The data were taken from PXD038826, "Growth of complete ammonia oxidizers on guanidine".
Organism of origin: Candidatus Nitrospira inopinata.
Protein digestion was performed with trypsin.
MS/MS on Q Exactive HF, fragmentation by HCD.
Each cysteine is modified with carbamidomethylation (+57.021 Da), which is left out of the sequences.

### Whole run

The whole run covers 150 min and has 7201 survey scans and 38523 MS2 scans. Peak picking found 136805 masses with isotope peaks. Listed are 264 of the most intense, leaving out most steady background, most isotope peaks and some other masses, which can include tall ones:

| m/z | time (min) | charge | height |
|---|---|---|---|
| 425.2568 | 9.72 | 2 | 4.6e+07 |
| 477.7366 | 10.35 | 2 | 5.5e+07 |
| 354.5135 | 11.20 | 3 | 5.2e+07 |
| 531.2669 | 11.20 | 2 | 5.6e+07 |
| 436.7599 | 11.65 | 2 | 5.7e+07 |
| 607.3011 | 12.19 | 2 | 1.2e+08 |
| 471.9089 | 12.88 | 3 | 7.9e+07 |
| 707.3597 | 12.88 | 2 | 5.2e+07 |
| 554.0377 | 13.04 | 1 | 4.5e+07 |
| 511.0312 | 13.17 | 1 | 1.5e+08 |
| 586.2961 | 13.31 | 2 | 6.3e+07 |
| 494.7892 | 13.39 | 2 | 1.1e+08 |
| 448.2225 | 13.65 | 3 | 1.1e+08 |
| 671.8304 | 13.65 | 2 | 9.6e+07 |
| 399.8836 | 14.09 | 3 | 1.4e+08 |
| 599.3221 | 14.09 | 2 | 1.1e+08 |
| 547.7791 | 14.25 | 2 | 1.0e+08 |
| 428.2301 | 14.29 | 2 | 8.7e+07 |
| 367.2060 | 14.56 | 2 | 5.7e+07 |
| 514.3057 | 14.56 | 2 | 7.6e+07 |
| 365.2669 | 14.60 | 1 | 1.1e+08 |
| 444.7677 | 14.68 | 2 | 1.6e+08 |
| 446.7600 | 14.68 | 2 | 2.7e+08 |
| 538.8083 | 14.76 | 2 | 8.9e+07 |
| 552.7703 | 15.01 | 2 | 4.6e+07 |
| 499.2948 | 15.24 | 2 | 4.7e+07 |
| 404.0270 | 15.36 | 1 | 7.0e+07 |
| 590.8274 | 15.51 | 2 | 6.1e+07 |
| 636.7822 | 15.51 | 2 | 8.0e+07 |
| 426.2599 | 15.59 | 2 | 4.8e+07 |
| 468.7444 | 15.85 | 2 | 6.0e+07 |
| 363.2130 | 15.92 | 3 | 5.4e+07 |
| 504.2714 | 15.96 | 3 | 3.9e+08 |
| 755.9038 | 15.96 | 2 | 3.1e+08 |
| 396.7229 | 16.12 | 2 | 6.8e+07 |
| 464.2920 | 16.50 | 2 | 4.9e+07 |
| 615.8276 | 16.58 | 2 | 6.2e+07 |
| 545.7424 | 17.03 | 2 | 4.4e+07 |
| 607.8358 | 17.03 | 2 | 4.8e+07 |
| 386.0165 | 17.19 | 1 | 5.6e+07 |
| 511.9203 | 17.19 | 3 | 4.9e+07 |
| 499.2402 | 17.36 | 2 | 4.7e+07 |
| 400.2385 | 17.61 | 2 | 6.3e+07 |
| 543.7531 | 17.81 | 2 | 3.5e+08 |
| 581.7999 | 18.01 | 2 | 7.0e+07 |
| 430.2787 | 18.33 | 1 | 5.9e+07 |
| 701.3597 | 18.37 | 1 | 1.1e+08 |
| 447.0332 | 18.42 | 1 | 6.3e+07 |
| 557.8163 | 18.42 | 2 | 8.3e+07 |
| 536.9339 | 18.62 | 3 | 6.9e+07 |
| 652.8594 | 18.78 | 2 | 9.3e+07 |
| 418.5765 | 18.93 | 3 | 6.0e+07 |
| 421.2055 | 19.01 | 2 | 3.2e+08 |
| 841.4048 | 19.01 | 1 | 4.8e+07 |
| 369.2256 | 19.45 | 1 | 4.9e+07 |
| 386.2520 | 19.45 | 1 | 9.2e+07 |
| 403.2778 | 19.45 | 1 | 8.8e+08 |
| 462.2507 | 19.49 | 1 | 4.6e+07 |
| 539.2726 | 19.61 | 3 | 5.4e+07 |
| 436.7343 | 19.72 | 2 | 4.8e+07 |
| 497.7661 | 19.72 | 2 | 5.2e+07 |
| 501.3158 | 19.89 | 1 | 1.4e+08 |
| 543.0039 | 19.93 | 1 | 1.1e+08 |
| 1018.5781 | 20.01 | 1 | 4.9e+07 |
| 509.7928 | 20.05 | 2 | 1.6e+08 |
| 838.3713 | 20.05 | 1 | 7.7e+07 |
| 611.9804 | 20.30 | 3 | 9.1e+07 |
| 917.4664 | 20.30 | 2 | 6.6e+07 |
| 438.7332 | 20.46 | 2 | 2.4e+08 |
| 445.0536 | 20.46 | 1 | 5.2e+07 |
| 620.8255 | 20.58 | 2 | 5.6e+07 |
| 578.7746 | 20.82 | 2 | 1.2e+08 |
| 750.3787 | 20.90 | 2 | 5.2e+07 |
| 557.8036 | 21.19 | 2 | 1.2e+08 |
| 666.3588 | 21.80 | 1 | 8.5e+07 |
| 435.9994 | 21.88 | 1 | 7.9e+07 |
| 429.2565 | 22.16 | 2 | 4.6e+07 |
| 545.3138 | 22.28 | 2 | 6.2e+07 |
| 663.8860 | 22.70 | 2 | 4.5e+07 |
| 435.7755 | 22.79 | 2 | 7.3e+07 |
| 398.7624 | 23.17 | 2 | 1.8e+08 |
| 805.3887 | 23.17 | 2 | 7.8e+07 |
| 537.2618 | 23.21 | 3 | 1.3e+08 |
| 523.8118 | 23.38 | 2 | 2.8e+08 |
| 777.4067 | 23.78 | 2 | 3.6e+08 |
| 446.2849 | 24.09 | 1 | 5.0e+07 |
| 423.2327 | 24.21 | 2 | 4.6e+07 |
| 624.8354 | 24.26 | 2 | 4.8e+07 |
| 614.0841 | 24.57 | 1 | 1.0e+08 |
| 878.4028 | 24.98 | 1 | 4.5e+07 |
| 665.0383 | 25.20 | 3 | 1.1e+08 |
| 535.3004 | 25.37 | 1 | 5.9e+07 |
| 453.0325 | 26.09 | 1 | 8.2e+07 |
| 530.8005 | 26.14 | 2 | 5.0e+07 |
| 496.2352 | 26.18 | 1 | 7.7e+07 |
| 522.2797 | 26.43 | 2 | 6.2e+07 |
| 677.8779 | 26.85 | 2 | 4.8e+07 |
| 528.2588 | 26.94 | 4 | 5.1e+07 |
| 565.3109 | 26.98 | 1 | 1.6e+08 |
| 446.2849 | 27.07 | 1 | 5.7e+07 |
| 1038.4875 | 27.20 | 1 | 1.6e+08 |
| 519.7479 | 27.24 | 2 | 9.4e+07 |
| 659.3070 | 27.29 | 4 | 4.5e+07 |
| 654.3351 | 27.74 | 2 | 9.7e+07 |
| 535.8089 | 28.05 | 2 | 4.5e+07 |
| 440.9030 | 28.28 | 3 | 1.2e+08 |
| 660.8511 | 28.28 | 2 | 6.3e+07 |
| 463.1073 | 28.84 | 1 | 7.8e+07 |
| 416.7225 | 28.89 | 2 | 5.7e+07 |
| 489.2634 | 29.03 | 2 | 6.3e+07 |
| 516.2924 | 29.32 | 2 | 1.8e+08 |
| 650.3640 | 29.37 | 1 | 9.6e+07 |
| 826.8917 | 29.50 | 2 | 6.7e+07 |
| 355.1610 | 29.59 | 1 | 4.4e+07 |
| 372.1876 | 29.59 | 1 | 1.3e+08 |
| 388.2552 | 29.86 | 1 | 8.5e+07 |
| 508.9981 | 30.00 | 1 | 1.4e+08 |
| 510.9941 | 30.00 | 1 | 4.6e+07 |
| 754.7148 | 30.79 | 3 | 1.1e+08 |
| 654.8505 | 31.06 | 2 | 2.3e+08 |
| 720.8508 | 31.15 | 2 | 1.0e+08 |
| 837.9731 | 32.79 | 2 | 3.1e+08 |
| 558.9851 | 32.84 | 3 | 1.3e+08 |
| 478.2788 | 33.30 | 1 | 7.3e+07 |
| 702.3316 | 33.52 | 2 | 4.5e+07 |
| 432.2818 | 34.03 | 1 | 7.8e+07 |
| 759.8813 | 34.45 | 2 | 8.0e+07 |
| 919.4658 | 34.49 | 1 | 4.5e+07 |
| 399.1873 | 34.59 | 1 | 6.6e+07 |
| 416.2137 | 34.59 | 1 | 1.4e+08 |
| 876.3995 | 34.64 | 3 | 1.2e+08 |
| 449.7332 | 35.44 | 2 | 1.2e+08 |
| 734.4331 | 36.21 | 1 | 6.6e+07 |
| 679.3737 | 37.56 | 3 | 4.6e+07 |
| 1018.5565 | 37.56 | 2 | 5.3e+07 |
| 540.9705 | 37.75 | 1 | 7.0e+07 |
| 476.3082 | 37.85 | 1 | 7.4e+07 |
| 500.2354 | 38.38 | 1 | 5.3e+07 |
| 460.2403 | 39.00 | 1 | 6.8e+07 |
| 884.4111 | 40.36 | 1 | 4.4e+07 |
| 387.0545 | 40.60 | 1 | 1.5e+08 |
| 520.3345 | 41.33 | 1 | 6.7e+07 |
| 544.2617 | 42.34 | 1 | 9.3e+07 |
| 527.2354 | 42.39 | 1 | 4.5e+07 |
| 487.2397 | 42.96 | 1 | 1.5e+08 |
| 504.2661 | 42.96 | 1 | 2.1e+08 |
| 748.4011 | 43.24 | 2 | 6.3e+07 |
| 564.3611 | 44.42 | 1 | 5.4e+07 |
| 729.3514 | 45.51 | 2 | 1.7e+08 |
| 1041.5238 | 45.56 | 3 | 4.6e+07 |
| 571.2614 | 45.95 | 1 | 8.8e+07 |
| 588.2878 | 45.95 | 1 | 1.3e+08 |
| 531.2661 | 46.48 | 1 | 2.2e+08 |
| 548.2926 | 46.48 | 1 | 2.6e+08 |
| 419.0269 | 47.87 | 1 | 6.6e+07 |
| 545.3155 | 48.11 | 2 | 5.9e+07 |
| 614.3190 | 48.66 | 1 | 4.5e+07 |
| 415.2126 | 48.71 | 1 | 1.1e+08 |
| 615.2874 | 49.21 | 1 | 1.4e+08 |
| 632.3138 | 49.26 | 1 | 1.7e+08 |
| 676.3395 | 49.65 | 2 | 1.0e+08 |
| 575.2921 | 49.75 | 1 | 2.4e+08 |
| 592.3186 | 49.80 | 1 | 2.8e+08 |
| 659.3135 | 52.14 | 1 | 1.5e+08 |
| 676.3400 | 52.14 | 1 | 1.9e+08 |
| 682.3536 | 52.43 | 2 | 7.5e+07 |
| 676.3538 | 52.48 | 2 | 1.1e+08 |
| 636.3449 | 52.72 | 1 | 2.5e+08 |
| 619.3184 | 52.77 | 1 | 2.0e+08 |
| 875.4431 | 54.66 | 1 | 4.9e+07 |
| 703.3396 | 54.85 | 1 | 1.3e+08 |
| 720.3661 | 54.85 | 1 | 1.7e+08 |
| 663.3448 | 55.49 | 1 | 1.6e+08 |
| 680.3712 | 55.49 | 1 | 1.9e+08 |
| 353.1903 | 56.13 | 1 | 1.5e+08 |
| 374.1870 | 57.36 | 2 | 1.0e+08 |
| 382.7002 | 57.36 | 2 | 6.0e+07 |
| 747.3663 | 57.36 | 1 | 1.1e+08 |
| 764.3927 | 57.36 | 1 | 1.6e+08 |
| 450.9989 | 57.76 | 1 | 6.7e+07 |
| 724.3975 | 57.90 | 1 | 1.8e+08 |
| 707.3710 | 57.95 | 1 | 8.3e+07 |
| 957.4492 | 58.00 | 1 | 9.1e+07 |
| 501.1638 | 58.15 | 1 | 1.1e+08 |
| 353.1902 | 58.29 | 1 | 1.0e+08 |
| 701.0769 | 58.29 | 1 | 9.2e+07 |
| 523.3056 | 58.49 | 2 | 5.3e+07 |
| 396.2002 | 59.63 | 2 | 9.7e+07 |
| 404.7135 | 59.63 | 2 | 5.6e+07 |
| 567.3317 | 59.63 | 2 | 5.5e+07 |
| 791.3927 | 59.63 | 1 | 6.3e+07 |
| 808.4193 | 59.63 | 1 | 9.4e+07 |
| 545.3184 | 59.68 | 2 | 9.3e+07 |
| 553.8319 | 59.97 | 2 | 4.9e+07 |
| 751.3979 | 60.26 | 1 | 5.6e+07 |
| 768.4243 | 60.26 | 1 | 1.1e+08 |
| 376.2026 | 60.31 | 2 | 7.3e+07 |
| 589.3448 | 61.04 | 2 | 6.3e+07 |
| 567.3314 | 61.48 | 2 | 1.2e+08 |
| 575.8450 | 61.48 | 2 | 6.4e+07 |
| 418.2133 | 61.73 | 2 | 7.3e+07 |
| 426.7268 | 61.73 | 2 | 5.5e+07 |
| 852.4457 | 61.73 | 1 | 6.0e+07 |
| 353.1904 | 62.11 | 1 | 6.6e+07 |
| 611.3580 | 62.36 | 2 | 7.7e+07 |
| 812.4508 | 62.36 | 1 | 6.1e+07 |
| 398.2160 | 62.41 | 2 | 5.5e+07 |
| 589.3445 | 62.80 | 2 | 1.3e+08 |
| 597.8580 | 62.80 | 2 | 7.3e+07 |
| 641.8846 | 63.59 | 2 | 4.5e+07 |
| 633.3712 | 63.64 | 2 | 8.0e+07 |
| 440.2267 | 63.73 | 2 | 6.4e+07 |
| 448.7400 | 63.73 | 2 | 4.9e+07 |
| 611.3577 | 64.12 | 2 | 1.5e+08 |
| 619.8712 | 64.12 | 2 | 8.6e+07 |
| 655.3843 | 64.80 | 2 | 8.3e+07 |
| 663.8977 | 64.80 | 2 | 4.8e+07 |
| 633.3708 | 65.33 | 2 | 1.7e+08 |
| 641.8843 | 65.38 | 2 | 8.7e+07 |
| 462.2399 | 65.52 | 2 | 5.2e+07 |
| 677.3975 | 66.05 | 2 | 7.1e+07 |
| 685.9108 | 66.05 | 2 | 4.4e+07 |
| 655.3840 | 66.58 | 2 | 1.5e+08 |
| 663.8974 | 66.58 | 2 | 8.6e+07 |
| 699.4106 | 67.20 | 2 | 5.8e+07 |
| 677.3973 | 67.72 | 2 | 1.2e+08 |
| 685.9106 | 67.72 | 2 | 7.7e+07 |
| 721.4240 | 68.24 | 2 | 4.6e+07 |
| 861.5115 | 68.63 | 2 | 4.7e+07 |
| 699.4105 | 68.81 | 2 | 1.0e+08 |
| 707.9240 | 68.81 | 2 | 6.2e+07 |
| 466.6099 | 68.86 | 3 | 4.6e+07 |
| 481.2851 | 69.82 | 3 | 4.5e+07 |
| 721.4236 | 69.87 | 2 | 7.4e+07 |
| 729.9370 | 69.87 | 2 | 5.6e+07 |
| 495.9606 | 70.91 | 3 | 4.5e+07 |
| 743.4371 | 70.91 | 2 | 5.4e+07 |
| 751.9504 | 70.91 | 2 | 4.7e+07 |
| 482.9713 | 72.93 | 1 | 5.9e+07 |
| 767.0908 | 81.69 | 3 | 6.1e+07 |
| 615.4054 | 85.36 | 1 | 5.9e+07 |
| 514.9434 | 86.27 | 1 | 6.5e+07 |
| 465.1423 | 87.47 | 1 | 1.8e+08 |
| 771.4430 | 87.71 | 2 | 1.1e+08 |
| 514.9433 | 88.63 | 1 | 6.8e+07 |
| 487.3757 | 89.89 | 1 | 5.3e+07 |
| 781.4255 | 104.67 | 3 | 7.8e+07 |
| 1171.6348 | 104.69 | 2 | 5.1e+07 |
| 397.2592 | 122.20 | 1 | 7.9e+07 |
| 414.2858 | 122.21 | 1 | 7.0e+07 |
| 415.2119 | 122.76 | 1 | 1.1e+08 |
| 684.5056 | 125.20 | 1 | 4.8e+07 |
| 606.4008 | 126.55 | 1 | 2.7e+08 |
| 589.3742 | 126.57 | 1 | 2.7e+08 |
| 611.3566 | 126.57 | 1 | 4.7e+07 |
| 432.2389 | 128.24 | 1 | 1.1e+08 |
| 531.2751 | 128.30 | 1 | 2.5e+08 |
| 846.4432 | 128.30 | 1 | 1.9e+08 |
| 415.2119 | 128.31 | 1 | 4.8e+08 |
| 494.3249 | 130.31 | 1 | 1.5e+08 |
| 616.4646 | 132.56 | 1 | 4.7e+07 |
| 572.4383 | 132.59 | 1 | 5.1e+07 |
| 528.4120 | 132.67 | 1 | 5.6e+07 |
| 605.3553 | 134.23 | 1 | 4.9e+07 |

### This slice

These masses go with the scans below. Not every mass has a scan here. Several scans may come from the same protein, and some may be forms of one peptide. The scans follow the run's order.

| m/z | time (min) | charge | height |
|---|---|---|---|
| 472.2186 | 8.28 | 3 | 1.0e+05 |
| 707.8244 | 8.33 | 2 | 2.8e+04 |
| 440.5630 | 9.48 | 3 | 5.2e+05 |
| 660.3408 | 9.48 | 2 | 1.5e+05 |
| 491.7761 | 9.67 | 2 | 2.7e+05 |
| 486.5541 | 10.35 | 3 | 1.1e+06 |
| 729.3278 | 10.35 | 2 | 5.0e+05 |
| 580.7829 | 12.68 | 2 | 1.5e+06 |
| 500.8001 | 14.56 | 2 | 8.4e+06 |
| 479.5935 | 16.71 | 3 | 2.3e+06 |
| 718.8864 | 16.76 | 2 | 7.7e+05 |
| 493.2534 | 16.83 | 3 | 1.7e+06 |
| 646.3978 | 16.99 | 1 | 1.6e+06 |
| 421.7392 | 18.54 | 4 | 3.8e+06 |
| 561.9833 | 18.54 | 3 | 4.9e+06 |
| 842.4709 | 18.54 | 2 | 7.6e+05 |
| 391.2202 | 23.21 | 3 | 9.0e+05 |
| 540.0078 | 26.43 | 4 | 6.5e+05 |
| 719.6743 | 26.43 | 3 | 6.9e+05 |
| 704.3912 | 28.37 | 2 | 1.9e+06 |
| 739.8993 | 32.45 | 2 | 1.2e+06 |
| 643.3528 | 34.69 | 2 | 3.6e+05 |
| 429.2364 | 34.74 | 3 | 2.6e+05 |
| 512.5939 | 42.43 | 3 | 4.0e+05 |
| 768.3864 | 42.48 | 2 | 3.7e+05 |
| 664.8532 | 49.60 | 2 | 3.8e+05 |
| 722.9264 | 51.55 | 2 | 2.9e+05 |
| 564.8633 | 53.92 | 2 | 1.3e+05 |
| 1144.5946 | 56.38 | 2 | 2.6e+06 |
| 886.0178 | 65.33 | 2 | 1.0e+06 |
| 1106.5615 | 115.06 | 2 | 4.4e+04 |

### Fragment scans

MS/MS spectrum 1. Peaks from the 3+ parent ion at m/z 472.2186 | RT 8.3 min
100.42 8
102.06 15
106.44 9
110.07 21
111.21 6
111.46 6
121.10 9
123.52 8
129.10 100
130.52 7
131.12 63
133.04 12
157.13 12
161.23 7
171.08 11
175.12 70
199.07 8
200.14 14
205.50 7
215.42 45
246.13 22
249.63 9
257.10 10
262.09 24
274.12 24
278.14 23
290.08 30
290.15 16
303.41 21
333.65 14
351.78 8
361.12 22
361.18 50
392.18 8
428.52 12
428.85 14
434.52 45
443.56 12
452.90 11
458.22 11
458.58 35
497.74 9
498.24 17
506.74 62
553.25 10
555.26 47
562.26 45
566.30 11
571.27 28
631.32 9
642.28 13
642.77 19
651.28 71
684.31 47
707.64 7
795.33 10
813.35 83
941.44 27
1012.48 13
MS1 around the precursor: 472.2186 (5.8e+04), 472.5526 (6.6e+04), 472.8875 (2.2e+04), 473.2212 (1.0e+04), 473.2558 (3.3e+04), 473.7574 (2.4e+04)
Top candidate: LCEAKEEGHADR
Est. probability: 99%
Protein: Methylisocitrate lyase (prpB, A0A0S4KU05, Candidatus Nitrospira)
Annotated peaks:
175.12 → y1
290.15 → y2
361.18 → y3
498.24 → y4
249.63 → y4++
555.26 → y5
278.14 → y5++
684.31 → y6
813.35 → y7
941.44 → y8
1012.48 → y9
506.74 → y9++
571.27 → y10++
651.28 → y11++
434.52 → y11+++
274.12 → b2
333.65 → y6-H2O++
795.33 → y7-H2O
497.74 → y9-H2O++
562.26 → y10-H2O++
642.28 → y11-H2O++
642.77 → y11-NH3++
246.13 → a2
200.14 → int(AK)
262.09 → int(CE-CO)
290.08 → int(CE)
361.12 → int(CEA)
458.22 → int(EAKE)
102.06 → imm(E)
110.07 → imm(H)
133.04 → imm(C(cam))

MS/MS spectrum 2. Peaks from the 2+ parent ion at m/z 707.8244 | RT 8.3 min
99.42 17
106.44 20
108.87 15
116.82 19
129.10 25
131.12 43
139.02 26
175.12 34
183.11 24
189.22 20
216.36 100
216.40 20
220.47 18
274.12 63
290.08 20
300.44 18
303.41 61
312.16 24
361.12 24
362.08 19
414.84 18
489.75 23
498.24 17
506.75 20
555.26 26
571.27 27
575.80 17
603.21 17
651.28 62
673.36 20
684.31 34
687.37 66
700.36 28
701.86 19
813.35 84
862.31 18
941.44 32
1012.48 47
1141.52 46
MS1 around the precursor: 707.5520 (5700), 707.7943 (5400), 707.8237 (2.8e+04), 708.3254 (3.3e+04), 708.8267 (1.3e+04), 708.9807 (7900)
The same neutral mass as scan 1, in a different charge state and at about the same time. Recurring here: that scan's y5, y6, y7, y8, y9, y9++, y10++ and y11++.
Top candidate: LCEAKEEGHADR
Est. probability: 99%
Protein: Methylisocitrate lyase (prpB, A0A0S4KU05, Candidatus Nitrospira)
Annotated peaks:
175.12 → y1
498.24 → y4
555.26 → y5
684.31 → y6
813.35 → y7
941.44 → y8
1012.48 → y9
506.75 → y9++
1141.52 → y10
571.27 → y10++
651.28 → y11++
274.12 → b2
361.12 → int(CEA)

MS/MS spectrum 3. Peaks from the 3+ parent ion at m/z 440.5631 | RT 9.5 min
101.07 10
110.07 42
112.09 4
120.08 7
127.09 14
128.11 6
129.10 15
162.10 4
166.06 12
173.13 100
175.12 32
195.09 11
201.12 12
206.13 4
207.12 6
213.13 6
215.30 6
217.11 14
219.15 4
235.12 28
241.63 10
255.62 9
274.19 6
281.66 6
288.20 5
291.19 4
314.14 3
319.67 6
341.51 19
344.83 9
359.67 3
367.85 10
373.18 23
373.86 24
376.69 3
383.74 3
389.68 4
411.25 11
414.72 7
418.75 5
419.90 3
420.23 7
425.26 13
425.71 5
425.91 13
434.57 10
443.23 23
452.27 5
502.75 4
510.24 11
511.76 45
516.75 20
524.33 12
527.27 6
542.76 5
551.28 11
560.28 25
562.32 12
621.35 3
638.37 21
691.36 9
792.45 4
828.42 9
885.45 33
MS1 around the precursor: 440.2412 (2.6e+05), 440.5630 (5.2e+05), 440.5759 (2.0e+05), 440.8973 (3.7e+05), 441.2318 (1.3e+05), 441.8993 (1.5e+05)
Top candidate: TVPHGHEHHLR
Est. probability: 99%
Protein: ornithine cyclodeaminase (NITINOP_1206, A0A0S4KQA3, Candidatus Nitrospira)
Annotated peaks:
175.12 → y1
288.20 → y2
425.26 → y3
213.13 → y3++
562.32 → y4
281.66 → y4++
691.36 → y5
828.42 → y6
414.72 → y6++
885.45 → y7
443.23 → y7++
511.76 → y8++
341.51 → y8+++
560.28 → y9++
373.86 → y9+++
201.12 → b2
502.75 → y8-H2O++
551.28 → y9-H2O++
173.13 → a2
195.09 → int(HG)
207.12 → int(PH-CO)
235.12 → int(PH)
110.07 → imm(H)
112.09 → imm(R-NH3)

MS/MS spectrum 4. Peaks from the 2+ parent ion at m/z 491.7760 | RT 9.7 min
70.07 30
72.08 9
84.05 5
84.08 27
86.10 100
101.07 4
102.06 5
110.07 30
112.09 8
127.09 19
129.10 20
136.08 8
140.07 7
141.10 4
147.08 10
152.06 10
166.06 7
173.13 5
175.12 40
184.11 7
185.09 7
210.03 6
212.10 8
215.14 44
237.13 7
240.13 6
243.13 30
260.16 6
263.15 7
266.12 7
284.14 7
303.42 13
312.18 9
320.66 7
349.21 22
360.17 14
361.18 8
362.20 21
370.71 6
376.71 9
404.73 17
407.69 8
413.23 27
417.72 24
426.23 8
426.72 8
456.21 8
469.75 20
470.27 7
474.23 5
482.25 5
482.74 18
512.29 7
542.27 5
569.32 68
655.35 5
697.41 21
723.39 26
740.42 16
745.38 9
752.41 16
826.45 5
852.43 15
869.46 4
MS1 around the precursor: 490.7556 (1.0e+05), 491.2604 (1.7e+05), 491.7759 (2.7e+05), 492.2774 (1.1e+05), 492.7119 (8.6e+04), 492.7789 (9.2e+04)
Top candidate: IEK[+43.0058]GVTHR
Est. probability: 90%
Protein: Outer membrane protein assembly factor BamE domain-containing protein (NITINOP_0862, A0A0S4KR56, Candidatus Nitrospira)
Annotated peaks:
175.12 → y1
312.18 → y2
413.23 → y3
512.29 → y4
569.32 → y5
740.42 → y6
370.71 → y6++
869.46 → y7
243.13 → b2
723.39 → y6-NH3
362.20 → y6-NH3++
852.43 → y7-NH3
426.23 → y7-H2O++
426.72 → y7-NH3++
215.14 → a2
72.08 → imm(V)
84.05 → imm(E-H2O)
86.10 → imm(L/I)
102.06 → imm(E)
110.07 → imm(H)
112.09 → imm(R-NH3)

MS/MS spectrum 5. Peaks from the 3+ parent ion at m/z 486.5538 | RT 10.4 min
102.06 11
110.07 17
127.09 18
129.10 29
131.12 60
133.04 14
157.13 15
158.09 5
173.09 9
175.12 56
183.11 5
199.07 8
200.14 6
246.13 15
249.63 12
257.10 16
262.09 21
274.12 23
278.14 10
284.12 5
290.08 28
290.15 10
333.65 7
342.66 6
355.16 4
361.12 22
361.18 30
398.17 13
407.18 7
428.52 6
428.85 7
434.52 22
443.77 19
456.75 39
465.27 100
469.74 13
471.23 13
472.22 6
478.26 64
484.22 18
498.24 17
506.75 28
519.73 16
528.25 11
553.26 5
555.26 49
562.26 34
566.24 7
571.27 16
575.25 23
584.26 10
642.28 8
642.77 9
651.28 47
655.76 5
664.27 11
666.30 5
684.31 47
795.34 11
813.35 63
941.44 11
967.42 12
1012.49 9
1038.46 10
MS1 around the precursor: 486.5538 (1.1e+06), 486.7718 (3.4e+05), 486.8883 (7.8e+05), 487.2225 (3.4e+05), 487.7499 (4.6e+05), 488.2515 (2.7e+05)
Top candidate: unidentified

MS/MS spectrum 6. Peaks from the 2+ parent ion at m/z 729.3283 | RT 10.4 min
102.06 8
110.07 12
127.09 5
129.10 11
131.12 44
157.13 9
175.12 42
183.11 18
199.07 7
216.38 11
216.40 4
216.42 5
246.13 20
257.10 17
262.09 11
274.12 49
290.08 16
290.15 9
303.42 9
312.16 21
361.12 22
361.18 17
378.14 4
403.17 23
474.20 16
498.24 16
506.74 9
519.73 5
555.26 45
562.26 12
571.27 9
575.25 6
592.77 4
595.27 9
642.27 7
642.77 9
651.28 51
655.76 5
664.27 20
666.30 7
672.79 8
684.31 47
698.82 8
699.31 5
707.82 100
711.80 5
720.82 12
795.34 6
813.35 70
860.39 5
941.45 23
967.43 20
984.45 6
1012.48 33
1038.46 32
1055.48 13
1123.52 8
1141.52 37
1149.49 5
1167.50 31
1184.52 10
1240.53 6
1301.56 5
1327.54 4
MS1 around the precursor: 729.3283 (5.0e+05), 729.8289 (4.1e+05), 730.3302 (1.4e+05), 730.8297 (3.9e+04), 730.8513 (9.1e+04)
Relative to scan 2, this peptide measures about 43.01 Da heavier. Shared peaks include that scan's b2, y1, y4, y5, y6 and y7. Shifted by that mass, divided by the ion's charge: that scan's y8 to 984.45, y9 to 1055.48, y10 to 1184.52, y10++ to 592.77, y11++ to 672.79.
Top candidate: LCEAK[+43.0058]EEGHADR
Est. probability: 90%
Protein: Methylisocitrate lyase (prpB, A0A0S4KU05, Candidatus Nitrospira)
Annotated peaks:
175.12 → y1
290.15 → y2
361.18 → y3
498.24 → y4
555.26 → y5
684.31 → y6
813.35 → y7
984.45 → y8
1055.48 → y9
1184.52 → y10
592.77 → y10++
672.79 → y11++
274.12 → b2
403.17 → b3
474.20 → b4
642.27 → b11++
666.30 → y6-H2O
795.34 → y7-H2O
967.43 → y8-NH3
1038.46 → y9-NH3
519.73 → y9-NH3++
1167.50 → y10-NH3
1327.54 → y11-NH3
664.27 → y11-NH3++
246.13 → a2
720.82 → precursor-NH3++
262.09 → int(CE-CO)
290.08 → int(CE)
361.12 → int(CEA)
102.06 → imm(E)
110.07 → imm(H)

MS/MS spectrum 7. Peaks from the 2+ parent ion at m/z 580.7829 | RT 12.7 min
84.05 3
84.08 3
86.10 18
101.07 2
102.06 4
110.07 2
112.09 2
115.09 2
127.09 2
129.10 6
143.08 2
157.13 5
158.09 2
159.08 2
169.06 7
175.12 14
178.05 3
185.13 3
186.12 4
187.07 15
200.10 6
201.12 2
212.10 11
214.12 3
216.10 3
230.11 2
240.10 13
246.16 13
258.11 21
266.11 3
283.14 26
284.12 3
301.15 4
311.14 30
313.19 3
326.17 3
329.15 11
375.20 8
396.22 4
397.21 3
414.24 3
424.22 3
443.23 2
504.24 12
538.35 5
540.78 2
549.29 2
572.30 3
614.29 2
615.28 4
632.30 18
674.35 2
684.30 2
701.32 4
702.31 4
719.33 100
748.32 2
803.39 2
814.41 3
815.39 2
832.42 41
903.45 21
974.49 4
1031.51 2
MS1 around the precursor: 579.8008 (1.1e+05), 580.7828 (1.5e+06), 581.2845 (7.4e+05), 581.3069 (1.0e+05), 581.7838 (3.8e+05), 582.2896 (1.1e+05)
Top candidate: EGAALSQEEAR
Est. probability: 99%
Protein: Propionyl-CoA carboxylase (pccB, A0A0S4KN96, Candidatus Nitrospira)
Annotated peaks:
175.12 → y1
246.16 → y2
375.20 → y3
504.24 → y4
632.30 → y5
719.33 → y6
832.42 → y7
903.45 → y8
974.49 → y9
1031.51 → y10
187.07 → b2
258.11 → b3
329.15 → b4
158.09 → y1-NH3
614.29 → y5-H2O
615.28 → y5-NH3
701.32 → y6-H2O
702.31 → y6-NH3
814.41 → y7-H2O
815.39 → y7-NH3
443.23 → y8-H2O++
169.06 → b2-H2O
240.10 → b3-H2O
311.14 → b4-H2O
424.22 → b5-H2O
102.06 → a1
159.08 → a2
230.11 → a3
301.15 → a4
115.09 → int(AA-CO)
143.08 → int(AA)
157.13 → int(AL-CO)
185.13 → int(AL)
200.10 → int(GAA)
201.12 → int(LS)
216.10 → int(SQ)
313.19 → int(GAAL)
84.05 → imm(E-H2O)
86.10 → imm(L/I)
101.07 → imm(Q)
112.09 → imm(R-NH3)

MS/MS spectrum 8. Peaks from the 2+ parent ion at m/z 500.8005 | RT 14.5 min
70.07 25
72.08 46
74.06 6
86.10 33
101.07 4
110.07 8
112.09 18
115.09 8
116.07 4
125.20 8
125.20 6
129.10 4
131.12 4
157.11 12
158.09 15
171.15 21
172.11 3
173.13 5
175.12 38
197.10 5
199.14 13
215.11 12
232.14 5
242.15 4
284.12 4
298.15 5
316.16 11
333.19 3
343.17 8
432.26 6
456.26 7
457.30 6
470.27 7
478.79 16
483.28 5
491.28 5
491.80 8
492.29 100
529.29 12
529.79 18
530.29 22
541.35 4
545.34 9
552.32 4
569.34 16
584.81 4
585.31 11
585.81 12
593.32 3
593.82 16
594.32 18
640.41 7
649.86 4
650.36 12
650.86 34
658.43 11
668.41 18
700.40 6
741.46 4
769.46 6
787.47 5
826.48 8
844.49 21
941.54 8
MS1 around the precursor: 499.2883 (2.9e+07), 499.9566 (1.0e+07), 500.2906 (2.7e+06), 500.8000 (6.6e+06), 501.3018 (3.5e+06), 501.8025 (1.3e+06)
Top candidate: RGELIVTGR
Est. probability: 99%
Protein: ornithine cyclodeaminase (NITINOP_1206, A0A0S4KQA3, Candidatus Nitrospira)
Annotated peaks:
175.12 → y1
232.14 → y2
333.19 → y3
432.26 → y4
545.34 → y5
658.43 → y6
787.47 → y7
844.49 → y8
343.17 → b3
456.26 → b4
569.34 → b5
668.41 → b6
769.46 → b7
826.48 → b8
157.11 → y1-H2O
158.09 → y1-NH3
215.11 → y2-NH3
316.16 → y3-NH3
640.41 → y6-H2O
197.10 → b2-NH3
552.32 → b5-NH3
541.35 → a5
741.46 → a7
491.80 → precursor-H2O++
492.29 → precursor-NH3++
72.08 → imm(V)
74.06 → imm(T)
86.10 → imm(L/I)
112.09 → imm(R-NH3)

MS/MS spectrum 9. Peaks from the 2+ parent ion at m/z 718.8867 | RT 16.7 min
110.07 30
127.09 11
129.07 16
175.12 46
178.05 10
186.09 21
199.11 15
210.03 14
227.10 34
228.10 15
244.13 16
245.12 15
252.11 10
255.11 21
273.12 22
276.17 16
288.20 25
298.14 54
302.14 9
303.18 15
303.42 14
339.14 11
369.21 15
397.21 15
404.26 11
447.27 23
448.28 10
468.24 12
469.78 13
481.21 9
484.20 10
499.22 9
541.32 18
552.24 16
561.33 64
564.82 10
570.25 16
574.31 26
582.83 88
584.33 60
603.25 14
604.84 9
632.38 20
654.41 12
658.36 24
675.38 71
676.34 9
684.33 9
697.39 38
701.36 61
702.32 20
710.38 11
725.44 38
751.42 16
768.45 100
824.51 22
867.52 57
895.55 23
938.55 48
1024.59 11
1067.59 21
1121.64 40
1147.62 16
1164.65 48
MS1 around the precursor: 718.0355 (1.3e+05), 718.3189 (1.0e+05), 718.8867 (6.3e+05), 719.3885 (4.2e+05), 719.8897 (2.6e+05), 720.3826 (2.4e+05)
Top candidate: AGGSPEAVALHK[+43.0058]TR
Est. probability: 85%
Other contenders: none of these 15%
Protein: Propionyl-CoA carboxylase (pccB, A0A0S4KN96, Candidatus Nitrospira)
Annotated peaks:
175.12 → y1
276.17 → y2
447.27 → y3
584.33 → y4
768.45 → y6
867.52 → y7
938.55 → y8
469.78 → y8++
1067.59 → y9
1164.65 → y10
582.83 → y10++
129.07 → b2
186.09 → b3
273.12 → b4
499.22 → b6
570.25 → b7
751.42 → y6-NH3
1147.62 → y10-NH3
574.31 → y10-NH3++
255.11 → b4-H2O
481.21 → b6-H2O
552.24 → b7-H2O
245.12 → a4
710.38 → precursor-NH3++
199.11 → int(PE-CO)
227.10 → int(PE)
298.14 → int(PEA)
397.21 → int(PEAV)
468.24 → int(PEAVA)
110.07 → imm(H)

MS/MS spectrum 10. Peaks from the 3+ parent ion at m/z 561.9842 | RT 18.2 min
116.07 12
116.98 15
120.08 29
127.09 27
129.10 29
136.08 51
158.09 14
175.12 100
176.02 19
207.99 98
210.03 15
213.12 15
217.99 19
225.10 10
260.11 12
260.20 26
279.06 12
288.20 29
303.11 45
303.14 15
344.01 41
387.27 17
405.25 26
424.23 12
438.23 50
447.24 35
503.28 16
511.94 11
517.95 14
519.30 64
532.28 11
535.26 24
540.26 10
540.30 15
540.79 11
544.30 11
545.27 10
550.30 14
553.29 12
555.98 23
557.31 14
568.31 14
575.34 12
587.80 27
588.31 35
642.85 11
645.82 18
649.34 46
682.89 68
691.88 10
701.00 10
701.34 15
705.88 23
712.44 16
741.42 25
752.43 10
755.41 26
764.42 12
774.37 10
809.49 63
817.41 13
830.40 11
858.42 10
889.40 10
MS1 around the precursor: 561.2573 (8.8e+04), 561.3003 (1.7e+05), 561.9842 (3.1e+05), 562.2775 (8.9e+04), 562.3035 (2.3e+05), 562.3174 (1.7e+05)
Top candidate: YRGSAPSRPPVELVR
Est. probability: 99%
Protein: Membrane protein insertase YidC (yidC, A0A0S4KRP2, Candidatus Nitrospira)
Annotated peaks:
175.12 → y1
387.27 → y3
712.44 → y6
809.49 → y7
405.25 → y7++
575.34 → y10++
682.89 → y13++
535.26 → b5
438.23 → b8++
649.34 → b12++
705.88 → b13++
755.41 → b14++
158.09 → y1-NH3
752.43 → y14-NH3++
303.14 → b2-NH3
701.34 → b7-H2O
858.42 → b8-NH3
555.98 → precursor-H2O+++
136.08 → imm(Y)

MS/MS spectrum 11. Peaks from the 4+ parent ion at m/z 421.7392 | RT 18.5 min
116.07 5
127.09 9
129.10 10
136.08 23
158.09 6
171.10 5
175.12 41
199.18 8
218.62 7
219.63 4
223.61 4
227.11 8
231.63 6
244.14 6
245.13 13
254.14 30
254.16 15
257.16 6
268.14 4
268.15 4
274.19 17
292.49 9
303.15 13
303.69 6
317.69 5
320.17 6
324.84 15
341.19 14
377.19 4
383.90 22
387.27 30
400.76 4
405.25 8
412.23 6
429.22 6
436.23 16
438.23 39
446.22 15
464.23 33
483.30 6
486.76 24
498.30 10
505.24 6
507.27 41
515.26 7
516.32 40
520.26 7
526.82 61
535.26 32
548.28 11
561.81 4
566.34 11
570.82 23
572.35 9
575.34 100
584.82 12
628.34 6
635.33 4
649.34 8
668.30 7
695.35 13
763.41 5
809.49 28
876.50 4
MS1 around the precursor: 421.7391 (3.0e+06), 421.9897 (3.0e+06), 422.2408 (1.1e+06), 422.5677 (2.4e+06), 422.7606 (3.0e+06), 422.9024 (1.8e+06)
Same neutral mass as scan 10, at another charge and at about the same time. The peaks in common include scan 10's b5, b8++, b12++, y1, y3, y7, y7++ and y10++.
Top candidate: YRGSAPSRPPVELVR
Est. probability: 99%
Protein: Membrane protein insertase YidC (yidC, A0A0S4KRP2, Candidatus Nitrospira)
Annotated peaks:
175.12 → y1
274.19 → y2
387.27 → y3
516.32 → y4
809.49 → y7
405.25 → y7++
483.30 → y8++
526.82 → y9++
575.34 → y10++
383.90 → y10+++
320.17 → b2
377.19 → b3
464.23 → b4
535.26 → b5
268.14 → b5++
438.23 → b8++
292.49 → b8+++
486.76 → b9++
324.84 → b9+++
584.82 → b11++
649.34 → b12++
158.09 → y1-NH3
257.16 → y2-NH3
498.30 → y4-H2O
566.34 → y10-H2O++
303.15 → b2-NH3
446.22 → b4-H2O
223.61 → b4-H2O++
429.22 → b8-H2O++
436.23 → a4
507.27 → a5
244.14 → int(SR)
341.19 → int(PSR)
136.08 → imm(Y)

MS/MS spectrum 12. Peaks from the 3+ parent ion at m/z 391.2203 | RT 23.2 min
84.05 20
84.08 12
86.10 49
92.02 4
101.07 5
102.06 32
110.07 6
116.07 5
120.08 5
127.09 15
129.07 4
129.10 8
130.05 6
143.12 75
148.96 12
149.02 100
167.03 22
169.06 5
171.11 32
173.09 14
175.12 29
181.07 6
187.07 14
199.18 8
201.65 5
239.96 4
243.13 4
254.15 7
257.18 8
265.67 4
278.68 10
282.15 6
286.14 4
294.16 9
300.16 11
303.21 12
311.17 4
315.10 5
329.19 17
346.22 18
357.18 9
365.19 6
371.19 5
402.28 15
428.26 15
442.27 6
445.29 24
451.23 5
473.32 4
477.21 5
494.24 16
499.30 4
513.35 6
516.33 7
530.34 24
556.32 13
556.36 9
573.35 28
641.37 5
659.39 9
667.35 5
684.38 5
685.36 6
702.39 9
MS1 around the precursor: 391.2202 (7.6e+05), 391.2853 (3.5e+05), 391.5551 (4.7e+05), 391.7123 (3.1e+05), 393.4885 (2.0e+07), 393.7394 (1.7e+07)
Top candidate: no peptide assigned

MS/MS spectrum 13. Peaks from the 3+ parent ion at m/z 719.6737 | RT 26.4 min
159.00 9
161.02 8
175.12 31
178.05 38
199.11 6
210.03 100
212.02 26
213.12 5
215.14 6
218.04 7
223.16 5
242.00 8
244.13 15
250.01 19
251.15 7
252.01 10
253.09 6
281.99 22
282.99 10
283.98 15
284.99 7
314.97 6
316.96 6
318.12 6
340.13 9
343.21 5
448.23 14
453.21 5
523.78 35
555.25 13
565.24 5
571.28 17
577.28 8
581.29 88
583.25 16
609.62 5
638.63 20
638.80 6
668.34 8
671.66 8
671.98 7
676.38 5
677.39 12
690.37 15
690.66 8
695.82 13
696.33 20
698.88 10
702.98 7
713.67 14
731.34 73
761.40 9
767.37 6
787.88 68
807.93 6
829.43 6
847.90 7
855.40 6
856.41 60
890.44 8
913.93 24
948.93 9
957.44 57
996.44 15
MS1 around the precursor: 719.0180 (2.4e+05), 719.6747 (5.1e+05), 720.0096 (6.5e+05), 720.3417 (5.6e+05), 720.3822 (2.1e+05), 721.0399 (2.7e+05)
Top candidate: SGVSDHLANDDREAIELCR
Est. probability: 99%
Protein: Propionyl-CoA carboxylase (pccB, A0A0S4KN96, Candidatus Nitrospira)
Annotated peaks:
175.12 → y1
448.23 → y3
577.28 → y4
690.37 → y5
761.40 → y6
890.44 → y7
523.78 → y8++
581.29 → y9++
638.80 → y10++
695.82 → y11++
731.34 → y12++
787.88 → y13++
856.41 → y14++
913.93 → y15++
957.44 → y16++
638.63 → y16+++
671.66 → y17+++
690.66 → y18+++
244.13 → b3
583.25 → b6
696.33 → b7
767.37 → b8
996.44 → b10
855.40 → b16++
318.12 → y2-NH3
847.90 → y14-NH3++
948.93 → y16-NH3++
565.24 → b6-H2O
555.25 → a6
668.34 → a7
713.67 → precursor-H2O+++
223.16 → int(HL-CO)
251.15 → int(HL)
253.09 → int(DH)
340.13 → int(SDH)
453.21 → int(SDHL)

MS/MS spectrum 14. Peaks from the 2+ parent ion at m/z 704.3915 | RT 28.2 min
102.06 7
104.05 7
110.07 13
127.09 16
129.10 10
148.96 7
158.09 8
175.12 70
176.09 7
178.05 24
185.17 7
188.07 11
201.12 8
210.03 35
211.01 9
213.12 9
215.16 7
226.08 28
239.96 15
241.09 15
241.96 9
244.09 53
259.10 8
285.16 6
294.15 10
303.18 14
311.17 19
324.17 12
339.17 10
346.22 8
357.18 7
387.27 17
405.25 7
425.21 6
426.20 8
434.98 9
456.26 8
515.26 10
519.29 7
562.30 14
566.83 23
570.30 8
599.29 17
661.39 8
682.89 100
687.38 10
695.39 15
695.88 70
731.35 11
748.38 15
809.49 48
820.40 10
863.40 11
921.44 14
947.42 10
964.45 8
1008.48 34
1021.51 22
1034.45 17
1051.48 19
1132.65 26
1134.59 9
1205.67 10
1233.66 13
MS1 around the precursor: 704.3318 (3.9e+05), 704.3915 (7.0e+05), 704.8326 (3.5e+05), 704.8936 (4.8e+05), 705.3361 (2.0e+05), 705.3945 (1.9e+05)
Relative to scan 11, the neutral mass is about 276.16 Da lighter. The peaks in common include scan 11's y1, y3, y7 and y7++. Moved by the same mass: that scan's b4 to 188.07 (b2 here), b5 to 259.10 (b3 here).
Top candidate: [+43.0058]-GSAPSRPPVELVR
Est. probability: 65%
Other contenders: none of these 35%
Protein: Membrane protein insertase YidC (yidC, A0A0S4KRP2, Candidatus Nitrospira), if the peptide is right
Annotated peaks:
175.12 → y1
387.27 → y3
809.49 → y7
405.25 → y7++
188.07 → b2
259.10 → b3
599.29 → b6
1021.51 → b10
1134.59 → b11
1233.66 → b12
158.09 → y1-NH3
1132.65 → y10-NH3
566.83 → y10-NH3++
241.09 → b3-H2O
1205.67 → a12
695.39 → precursor-H2O++
695.88 → precursor-NH3++
102.06 → imm(E)

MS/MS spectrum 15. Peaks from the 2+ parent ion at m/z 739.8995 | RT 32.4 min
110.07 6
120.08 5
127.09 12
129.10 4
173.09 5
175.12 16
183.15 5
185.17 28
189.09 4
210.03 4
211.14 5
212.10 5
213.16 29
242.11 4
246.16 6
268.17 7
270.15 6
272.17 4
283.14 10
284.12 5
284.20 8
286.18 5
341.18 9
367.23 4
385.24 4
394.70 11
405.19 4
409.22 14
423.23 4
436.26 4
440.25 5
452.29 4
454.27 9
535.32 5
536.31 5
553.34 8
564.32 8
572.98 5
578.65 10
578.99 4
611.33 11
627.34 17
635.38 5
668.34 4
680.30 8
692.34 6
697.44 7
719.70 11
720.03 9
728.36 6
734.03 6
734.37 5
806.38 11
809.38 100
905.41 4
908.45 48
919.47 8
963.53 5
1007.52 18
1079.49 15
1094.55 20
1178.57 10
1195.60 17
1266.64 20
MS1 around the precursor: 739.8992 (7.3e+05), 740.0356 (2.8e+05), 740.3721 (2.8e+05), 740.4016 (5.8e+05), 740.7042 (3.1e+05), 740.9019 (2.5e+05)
Top candidate: VLATSVVPTSDAYR
Est. probability: 99%
Protein: Propionyl-CoA carboxylase (pccB, A0A0S4KN96, Candidatus Nitrospira)
Annotated peaks:
175.12 → y1
409.22 → y3
809.38 → y7
405.19 → y7++
908.45 → y8
1007.52 → y9
1094.55 → y10
1195.60 → y11
1266.64 → y12
213.16 → b2
284.20 → b3
385.24 → b4
1178.57 → y11-NH3
367.23 → b4-H2O
454.27 → b5-H2O
553.34 → b6-H2O
185.17 → a2
173.09 → int(AT)
189.09 → int(TS)
268.17 → int(LAT-H2O)
286.18 → int(LAT)

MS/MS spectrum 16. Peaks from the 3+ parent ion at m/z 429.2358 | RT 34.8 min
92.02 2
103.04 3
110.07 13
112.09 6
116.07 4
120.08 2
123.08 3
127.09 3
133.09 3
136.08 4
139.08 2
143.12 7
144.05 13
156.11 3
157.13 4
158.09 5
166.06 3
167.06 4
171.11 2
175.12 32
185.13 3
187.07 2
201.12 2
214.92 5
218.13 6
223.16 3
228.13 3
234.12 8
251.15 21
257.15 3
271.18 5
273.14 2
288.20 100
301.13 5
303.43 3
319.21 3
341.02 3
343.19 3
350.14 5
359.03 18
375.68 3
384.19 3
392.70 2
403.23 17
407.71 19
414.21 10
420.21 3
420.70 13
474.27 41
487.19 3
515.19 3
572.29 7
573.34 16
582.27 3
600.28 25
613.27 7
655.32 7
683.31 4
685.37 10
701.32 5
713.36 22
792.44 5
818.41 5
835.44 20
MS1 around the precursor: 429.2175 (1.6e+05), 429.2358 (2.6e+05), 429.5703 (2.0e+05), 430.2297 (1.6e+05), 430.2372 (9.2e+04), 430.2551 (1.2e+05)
Top candidate: LHYEGLVADLR
Est. probability: 99%
Protein: Propionyl-CoA carboxylase (pccB, A0A0S4KN96, Candidatus Nitrospira)
Annotated peaks:
175.12 → y1
288.20 → y2
403.23 → y3
474.27 → y4
573.34 → y5
251.15 → b2
414.21 → b3
600.28 → b5
713.36 → b6
158.09 → y1-NH3
271.18 → y2-NH3
582.27 → b5-H2O
223.16 → a2
572.29 → a5
685.37 → a6
143.12 → int(GL-CO)
171.11 → int(GL)
187.07 → int(EG)
273.14 → int(HY-CO)
301.13 → int(HY)
350.14 → int(YEG)
487.19 → int(HYEG)
110.07 → imm(H)
112.09 → imm(R-NH3)
136.08 → imm(Y)

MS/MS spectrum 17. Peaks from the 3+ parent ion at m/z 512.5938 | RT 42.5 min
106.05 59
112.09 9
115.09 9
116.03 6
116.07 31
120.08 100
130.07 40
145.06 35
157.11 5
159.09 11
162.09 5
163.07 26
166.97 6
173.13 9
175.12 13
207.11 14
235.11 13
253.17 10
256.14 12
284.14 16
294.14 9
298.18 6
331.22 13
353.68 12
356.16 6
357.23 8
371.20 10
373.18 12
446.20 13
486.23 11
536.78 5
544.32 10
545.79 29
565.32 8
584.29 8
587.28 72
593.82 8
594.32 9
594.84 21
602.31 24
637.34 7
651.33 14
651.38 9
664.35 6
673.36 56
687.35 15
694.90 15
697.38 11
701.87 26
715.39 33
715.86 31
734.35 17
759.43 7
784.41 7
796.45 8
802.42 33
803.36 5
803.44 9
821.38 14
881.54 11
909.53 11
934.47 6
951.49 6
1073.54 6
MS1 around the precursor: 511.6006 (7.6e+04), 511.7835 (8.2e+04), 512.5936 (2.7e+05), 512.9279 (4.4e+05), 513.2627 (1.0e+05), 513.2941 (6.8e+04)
Top candidate: TDRVDFSLRPWGS
Est. probability: 99%
Protein: Outer membrane protein assembly factor BamE domain-containing protein (NITINOP_0862, A0A0S4KR56, Candidatus Nitrospira)
Annotated peaks:
106.05 → y1
163.07 → y2
446.20 → y4
602.31 → y5
715.39 → y6
802.42 → y7
373.18 → b3
587.28 → b5
294.14 → b5++
734.35 → b6
821.38 → b7
934.47 → b8
545.79 → b9++
594.32 → b10++
687.35 → b11++
715.86 → b12++
145.06 → y2-H2O
584.29 → y5-H2O
697.38 → y6-H2O
784.41 → y7-H2O
356.16 → b3-NH3
803.36 → b7-H2O
1073.54 → b9-NH3
536.78 → b9-H2O++
207.11 → int(FS-CO)
235.11 → int(FS)
256.14 → int(PW-CO)
284.14 → int(PW)
357.23 → int(SLR)
371.20 → int(DRV)
486.23 → int(DRVD)
112.09 → imm(R-NH3)
120.08 → imm(F)
159.09 → imm(W)

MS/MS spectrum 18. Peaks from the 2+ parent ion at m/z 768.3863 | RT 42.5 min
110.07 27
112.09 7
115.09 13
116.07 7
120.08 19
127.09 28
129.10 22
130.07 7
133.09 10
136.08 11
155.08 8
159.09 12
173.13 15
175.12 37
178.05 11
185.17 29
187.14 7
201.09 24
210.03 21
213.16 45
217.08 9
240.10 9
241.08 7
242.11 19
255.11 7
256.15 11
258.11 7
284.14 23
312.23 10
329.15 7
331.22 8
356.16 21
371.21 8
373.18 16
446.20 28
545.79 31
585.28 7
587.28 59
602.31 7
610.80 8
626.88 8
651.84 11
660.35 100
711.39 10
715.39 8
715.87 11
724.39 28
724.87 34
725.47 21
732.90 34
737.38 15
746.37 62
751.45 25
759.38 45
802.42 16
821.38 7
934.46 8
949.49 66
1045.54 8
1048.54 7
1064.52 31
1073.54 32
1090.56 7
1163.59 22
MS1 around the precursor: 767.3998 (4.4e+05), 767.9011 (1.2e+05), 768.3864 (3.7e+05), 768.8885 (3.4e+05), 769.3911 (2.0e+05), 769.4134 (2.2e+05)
The same neutral mass as scan 17, in a different charge state and at about the same time. Recurring here: scan 17's b7, b8, b9++, b12++, y4, y5, y6 and y7.
Top candidate: TDRVDFSLRPWGS
Est. probability: 99%
Protein: Outer membrane protein assembly factor BamE domain-containing protein (NITINOP_0862, A0A0S4KR56, Candidatus Nitrospira)
Annotated peaks:
446.20 → y4
602.31 → y5
715.39 → y6
802.42 → y7
949.49 → y8
1064.52 → y9
1163.59 → y10
660.35 → y11++
217.08 → b2
373.18 → b3
587.28 → b5
821.38 → b7
934.46 → b8
1090.56 → b9
545.79 → b9++
715.87 → b12++
585.28 → y5-NH3
651.84 → y11-NH3++
356.16 → b3-NH3
1073.54 → b9-NH3
759.38 → precursor-H2O++
256.15 → int(PW-CO)
284.14 → int(PW)
371.21 → int(DRV)
112.09 → imm(R-NH3)
120.08 → imm(F)
159.09 → imm(W)

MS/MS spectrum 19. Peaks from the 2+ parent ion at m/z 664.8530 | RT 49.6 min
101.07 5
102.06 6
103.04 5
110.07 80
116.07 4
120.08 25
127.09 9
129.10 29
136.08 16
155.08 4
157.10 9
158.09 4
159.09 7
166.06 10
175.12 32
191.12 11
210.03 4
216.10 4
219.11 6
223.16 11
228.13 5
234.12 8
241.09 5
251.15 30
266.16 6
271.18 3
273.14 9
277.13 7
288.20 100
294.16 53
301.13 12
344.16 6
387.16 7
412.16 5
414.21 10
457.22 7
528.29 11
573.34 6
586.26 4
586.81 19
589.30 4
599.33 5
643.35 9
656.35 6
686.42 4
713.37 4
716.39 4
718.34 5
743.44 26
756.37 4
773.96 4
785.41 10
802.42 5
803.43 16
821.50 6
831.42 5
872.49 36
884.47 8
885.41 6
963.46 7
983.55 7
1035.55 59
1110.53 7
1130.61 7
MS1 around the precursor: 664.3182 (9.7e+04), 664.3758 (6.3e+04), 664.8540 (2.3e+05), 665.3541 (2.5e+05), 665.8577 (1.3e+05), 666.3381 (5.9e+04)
Compared with scan 16, this peptide measures about 43.01 Da heavier. The peaks in common include that scan's y1, y2 and y5. Shifted by that mass: that scan's b2 to 294.16, b3 to 457.22, b6 to 756.37.
Top candidate: [+43.0058]-LHYEGLVADLR
Est. probability: 85%
Other contenders: none of these 15%
Protein: Propionyl-CoA carboxylase (pccB, A0A0S4KN96, Candidatus Nitrospira)
Annotated peaks:
175.12 → y1
288.20 → y2
573.34 → y5
686.42 → y6
743.44 → y7
872.49 → y8
1035.55 → y9
586.81 → y10++
157.10 → b1
294.16 → b2
457.22 → b3
586.26 → b4
756.37 → b6
158.09 → y1-NH3
271.18 → y2-NH3
129.10 → a1
266.16 → a2
656.35 → precursor-NH3++
273.14 → int(HY-CO)
301.13 → int(HY)
102.06 → imm(E)
110.07 → imm(H)
136.08 → imm(Y)

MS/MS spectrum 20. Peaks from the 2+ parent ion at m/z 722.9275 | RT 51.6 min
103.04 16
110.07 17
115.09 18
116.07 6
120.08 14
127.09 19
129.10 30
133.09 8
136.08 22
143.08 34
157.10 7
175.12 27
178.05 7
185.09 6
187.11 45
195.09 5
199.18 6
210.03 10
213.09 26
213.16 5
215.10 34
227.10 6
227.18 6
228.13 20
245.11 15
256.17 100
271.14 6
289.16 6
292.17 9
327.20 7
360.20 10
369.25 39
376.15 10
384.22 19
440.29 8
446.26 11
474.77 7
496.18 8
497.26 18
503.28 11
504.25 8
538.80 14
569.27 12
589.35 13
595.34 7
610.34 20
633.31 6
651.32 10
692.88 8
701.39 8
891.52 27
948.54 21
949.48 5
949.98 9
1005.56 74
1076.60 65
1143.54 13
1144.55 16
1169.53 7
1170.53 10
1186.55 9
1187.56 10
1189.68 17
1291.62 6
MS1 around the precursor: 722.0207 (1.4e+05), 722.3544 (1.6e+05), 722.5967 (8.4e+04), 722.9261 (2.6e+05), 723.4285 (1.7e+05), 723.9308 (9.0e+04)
Top candidate: [+43.0058]-VLLAGGPAIIHAGGR
Est. probability: 85%
Other contenders: none of these 15%
Protein: ornithine cyclodeaminase (NITINOP_1206, A0A0S4KQA3, Candidatus Nitrospira)
Annotated peaks:
175.12 → y1
289.16 → y3
360.20 → y4
497.26 → y5
610.34 → y6
891.52 → y9
446.26 → y9++
948.54 → y10
474.77 → y10++
1005.56 → y11
503.28 → y11++
1076.60 → y12
538.80 → y12++
1189.68 → y13
595.34 → y13++
143.08 → b1
256.17 → b2
369.25 → b3
440.29 → b4
115.09 → a1
199.18 → int(LL-CO)
227.18 → int(LL)
110.07 → imm(H)

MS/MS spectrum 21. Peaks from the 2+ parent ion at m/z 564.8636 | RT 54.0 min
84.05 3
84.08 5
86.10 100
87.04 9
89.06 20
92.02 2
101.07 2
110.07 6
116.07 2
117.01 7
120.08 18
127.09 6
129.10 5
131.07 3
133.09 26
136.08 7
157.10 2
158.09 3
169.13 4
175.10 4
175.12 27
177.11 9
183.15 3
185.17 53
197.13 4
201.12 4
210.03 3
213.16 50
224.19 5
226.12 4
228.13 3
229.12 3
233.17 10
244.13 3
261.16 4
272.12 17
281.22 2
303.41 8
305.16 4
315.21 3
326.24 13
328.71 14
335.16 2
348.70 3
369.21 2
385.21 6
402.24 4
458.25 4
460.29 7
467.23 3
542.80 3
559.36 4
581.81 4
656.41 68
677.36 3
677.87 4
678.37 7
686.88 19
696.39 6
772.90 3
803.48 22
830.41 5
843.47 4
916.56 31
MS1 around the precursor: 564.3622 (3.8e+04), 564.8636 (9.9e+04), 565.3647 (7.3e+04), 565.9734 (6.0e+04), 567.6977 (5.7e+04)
Top candidate: LVLFPVTALR
Est. probability: 99%
Protein: Methylisocitrate lyase (prpB, A0A0S4KU05, Candidatus Nitrospira)
Annotated peaks:
175.12 → y1
460.29 → y4
559.36 → y5
656.41 → y6
328.71 → y6++
803.48 → y7
402.24 → y7++
916.56 → y8
213.16 → b2
326.24 → b3
158.09 → y1-NH3
185.17 → a2
169.13 → int(PV-CO)
197.13 → int(PV)
201.12 → int(VT)
233.17 → int(LF-CO)
261.16 → int(LF)
369.21 → int(PVTA)
86.10 → imm(L/I)
120.08 → imm(F)

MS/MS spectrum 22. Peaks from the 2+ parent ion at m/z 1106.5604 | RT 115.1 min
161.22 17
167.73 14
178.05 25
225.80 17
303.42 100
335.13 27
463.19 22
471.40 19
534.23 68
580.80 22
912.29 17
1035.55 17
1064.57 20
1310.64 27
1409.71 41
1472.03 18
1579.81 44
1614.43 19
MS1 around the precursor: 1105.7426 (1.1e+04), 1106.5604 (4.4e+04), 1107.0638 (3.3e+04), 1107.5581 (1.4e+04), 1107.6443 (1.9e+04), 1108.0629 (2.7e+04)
Top candidate: [+43.0058]-GSFQAVGLVMDAASFLSELAR
Est. probability: 40%
Other contenders: none of these 60%
Protein: ornithine cyclodeaminase (NITINOP_1206, A0A0S4KQA3, Candidatus Nitrospira), if the peptide is right
Annotated peaks:
1064.57 → y10
1310.64 → y12
1409.71 → y13
1579.81 → y15
335.13 → b3
463.19 → b4
534.23 → b5

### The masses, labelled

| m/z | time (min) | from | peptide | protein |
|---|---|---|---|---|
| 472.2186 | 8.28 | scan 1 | LCEAKEEGHADR | prpB |
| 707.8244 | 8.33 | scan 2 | LCEAKEEGHADR | prpB |
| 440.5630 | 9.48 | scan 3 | TVPHGHEHHLR | ornithine cyclodeaminase (A0A0S4KQA3) |
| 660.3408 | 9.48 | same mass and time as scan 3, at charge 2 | TVPHGHEHHLR | ornithine cyclodeaminase (A0A0S4KQA3) |
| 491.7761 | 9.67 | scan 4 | IEK[+43.0058]GVTHR | Outer membrane protein assembly factor BamE domain-containing protein (A0A0S4KR56) |
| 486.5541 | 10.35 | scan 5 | unknown | - |
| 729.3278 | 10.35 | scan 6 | LCEAK[+43.0058]EEGHADR | prpB |
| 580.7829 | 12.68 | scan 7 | EGAALSQEEAR | pccB |
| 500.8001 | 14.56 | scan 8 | RGELIVTGR | ornithine cyclodeaminase (A0A0S4KQA3) |
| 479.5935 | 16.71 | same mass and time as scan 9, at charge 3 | AGGSPEAVALHK[+43.0058]TR | pccB |
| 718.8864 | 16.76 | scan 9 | AGGSPEAVALHK[+43.0058]TR | pccB |
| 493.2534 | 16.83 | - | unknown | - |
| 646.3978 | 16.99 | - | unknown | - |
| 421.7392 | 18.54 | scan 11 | YRGSAPSRPPVELVR | yidC |
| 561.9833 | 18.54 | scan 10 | YRGSAPSRPPVELVR | yidC |
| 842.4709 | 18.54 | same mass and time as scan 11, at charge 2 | YRGSAPSRPPVELVR | yidC |
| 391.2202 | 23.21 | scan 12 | unknown | - |
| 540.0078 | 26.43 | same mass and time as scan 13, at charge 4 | SGVSDHLANDDREAIELCR | pccB |
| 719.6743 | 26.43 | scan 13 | SGVSDHLANDDREAIELCR | pccB |
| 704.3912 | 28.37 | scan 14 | [+43.0058]-GSAPSRPPVELVR (uncertain) | yidC, if the peptide is right |
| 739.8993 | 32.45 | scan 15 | VLATSVVPTSDAYR | pccB |
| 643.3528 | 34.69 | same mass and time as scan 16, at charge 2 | LHYEGLVADLR | pccB |
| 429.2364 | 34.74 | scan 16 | LHYEGLVADLR | pccB |
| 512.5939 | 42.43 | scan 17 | TDRVDFSLRPWGS | Outer membrane protein assembly factor BamE domain-containing protein (A0A0S4KR56) |
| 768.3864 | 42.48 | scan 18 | TDRVDFSLRPWGS | Outer membrane protein assembly factor BamE domain-containing protein (A0A0S4KR56) |
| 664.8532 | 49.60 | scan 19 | [+43.0058]-LHYEGLVADLR | pccB |
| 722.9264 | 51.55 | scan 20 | [+43.0058]-VLLAGGPAIIHAGGR | ornithine cyclodeaminase (A0A0S4KQA3) |
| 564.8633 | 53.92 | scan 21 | LVLFPVTALR | prpB |
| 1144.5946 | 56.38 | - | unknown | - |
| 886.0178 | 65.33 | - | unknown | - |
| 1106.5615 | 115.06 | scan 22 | [+43.0058]-GSFQAVGLVMDAASFLSELAR (only a guess) | ornithine cyclodeaminase (A0A0S4KQA3), if the peptide is right |

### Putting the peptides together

- Scans 1, 2, 6 and 21: 2 peptides of Methylisocitrate lyase (prpB, A0A0S4KU05, Candidatus Nitrospira). These scans cover residues 240-249 and 296-307 of its 307 residues.
- Scans 3, 8 and 20: 3 peptides of ornithine cyclodeaminase (NITINOP_1206, A0A0S4KQA3, Candidatus Nitrospira). These scans cover residues 145-153, 210-224 and 268-278 of its 414 residues. Scan 22 may belong here too.
- Scans 4, 17 and 18: 2 peptides of Outer membrane protein assembly factor BamE domain-containing protein (NITINOP_0862, A0A0S4KR56, Candidatus Nitrospira). These scans cover residues 39-46 and 116-128 of its 128 residues.
- Scans 7, 9, 13, 15, 16 and 19: 5 peptides of Propionyl-CoA carboxylase (pccB, A0A0S4KN96, Candidatus Nitrospira). These scans cover residues 3-16, 20-30, 38-51, 242-260 and 463-473 of its 533 residues.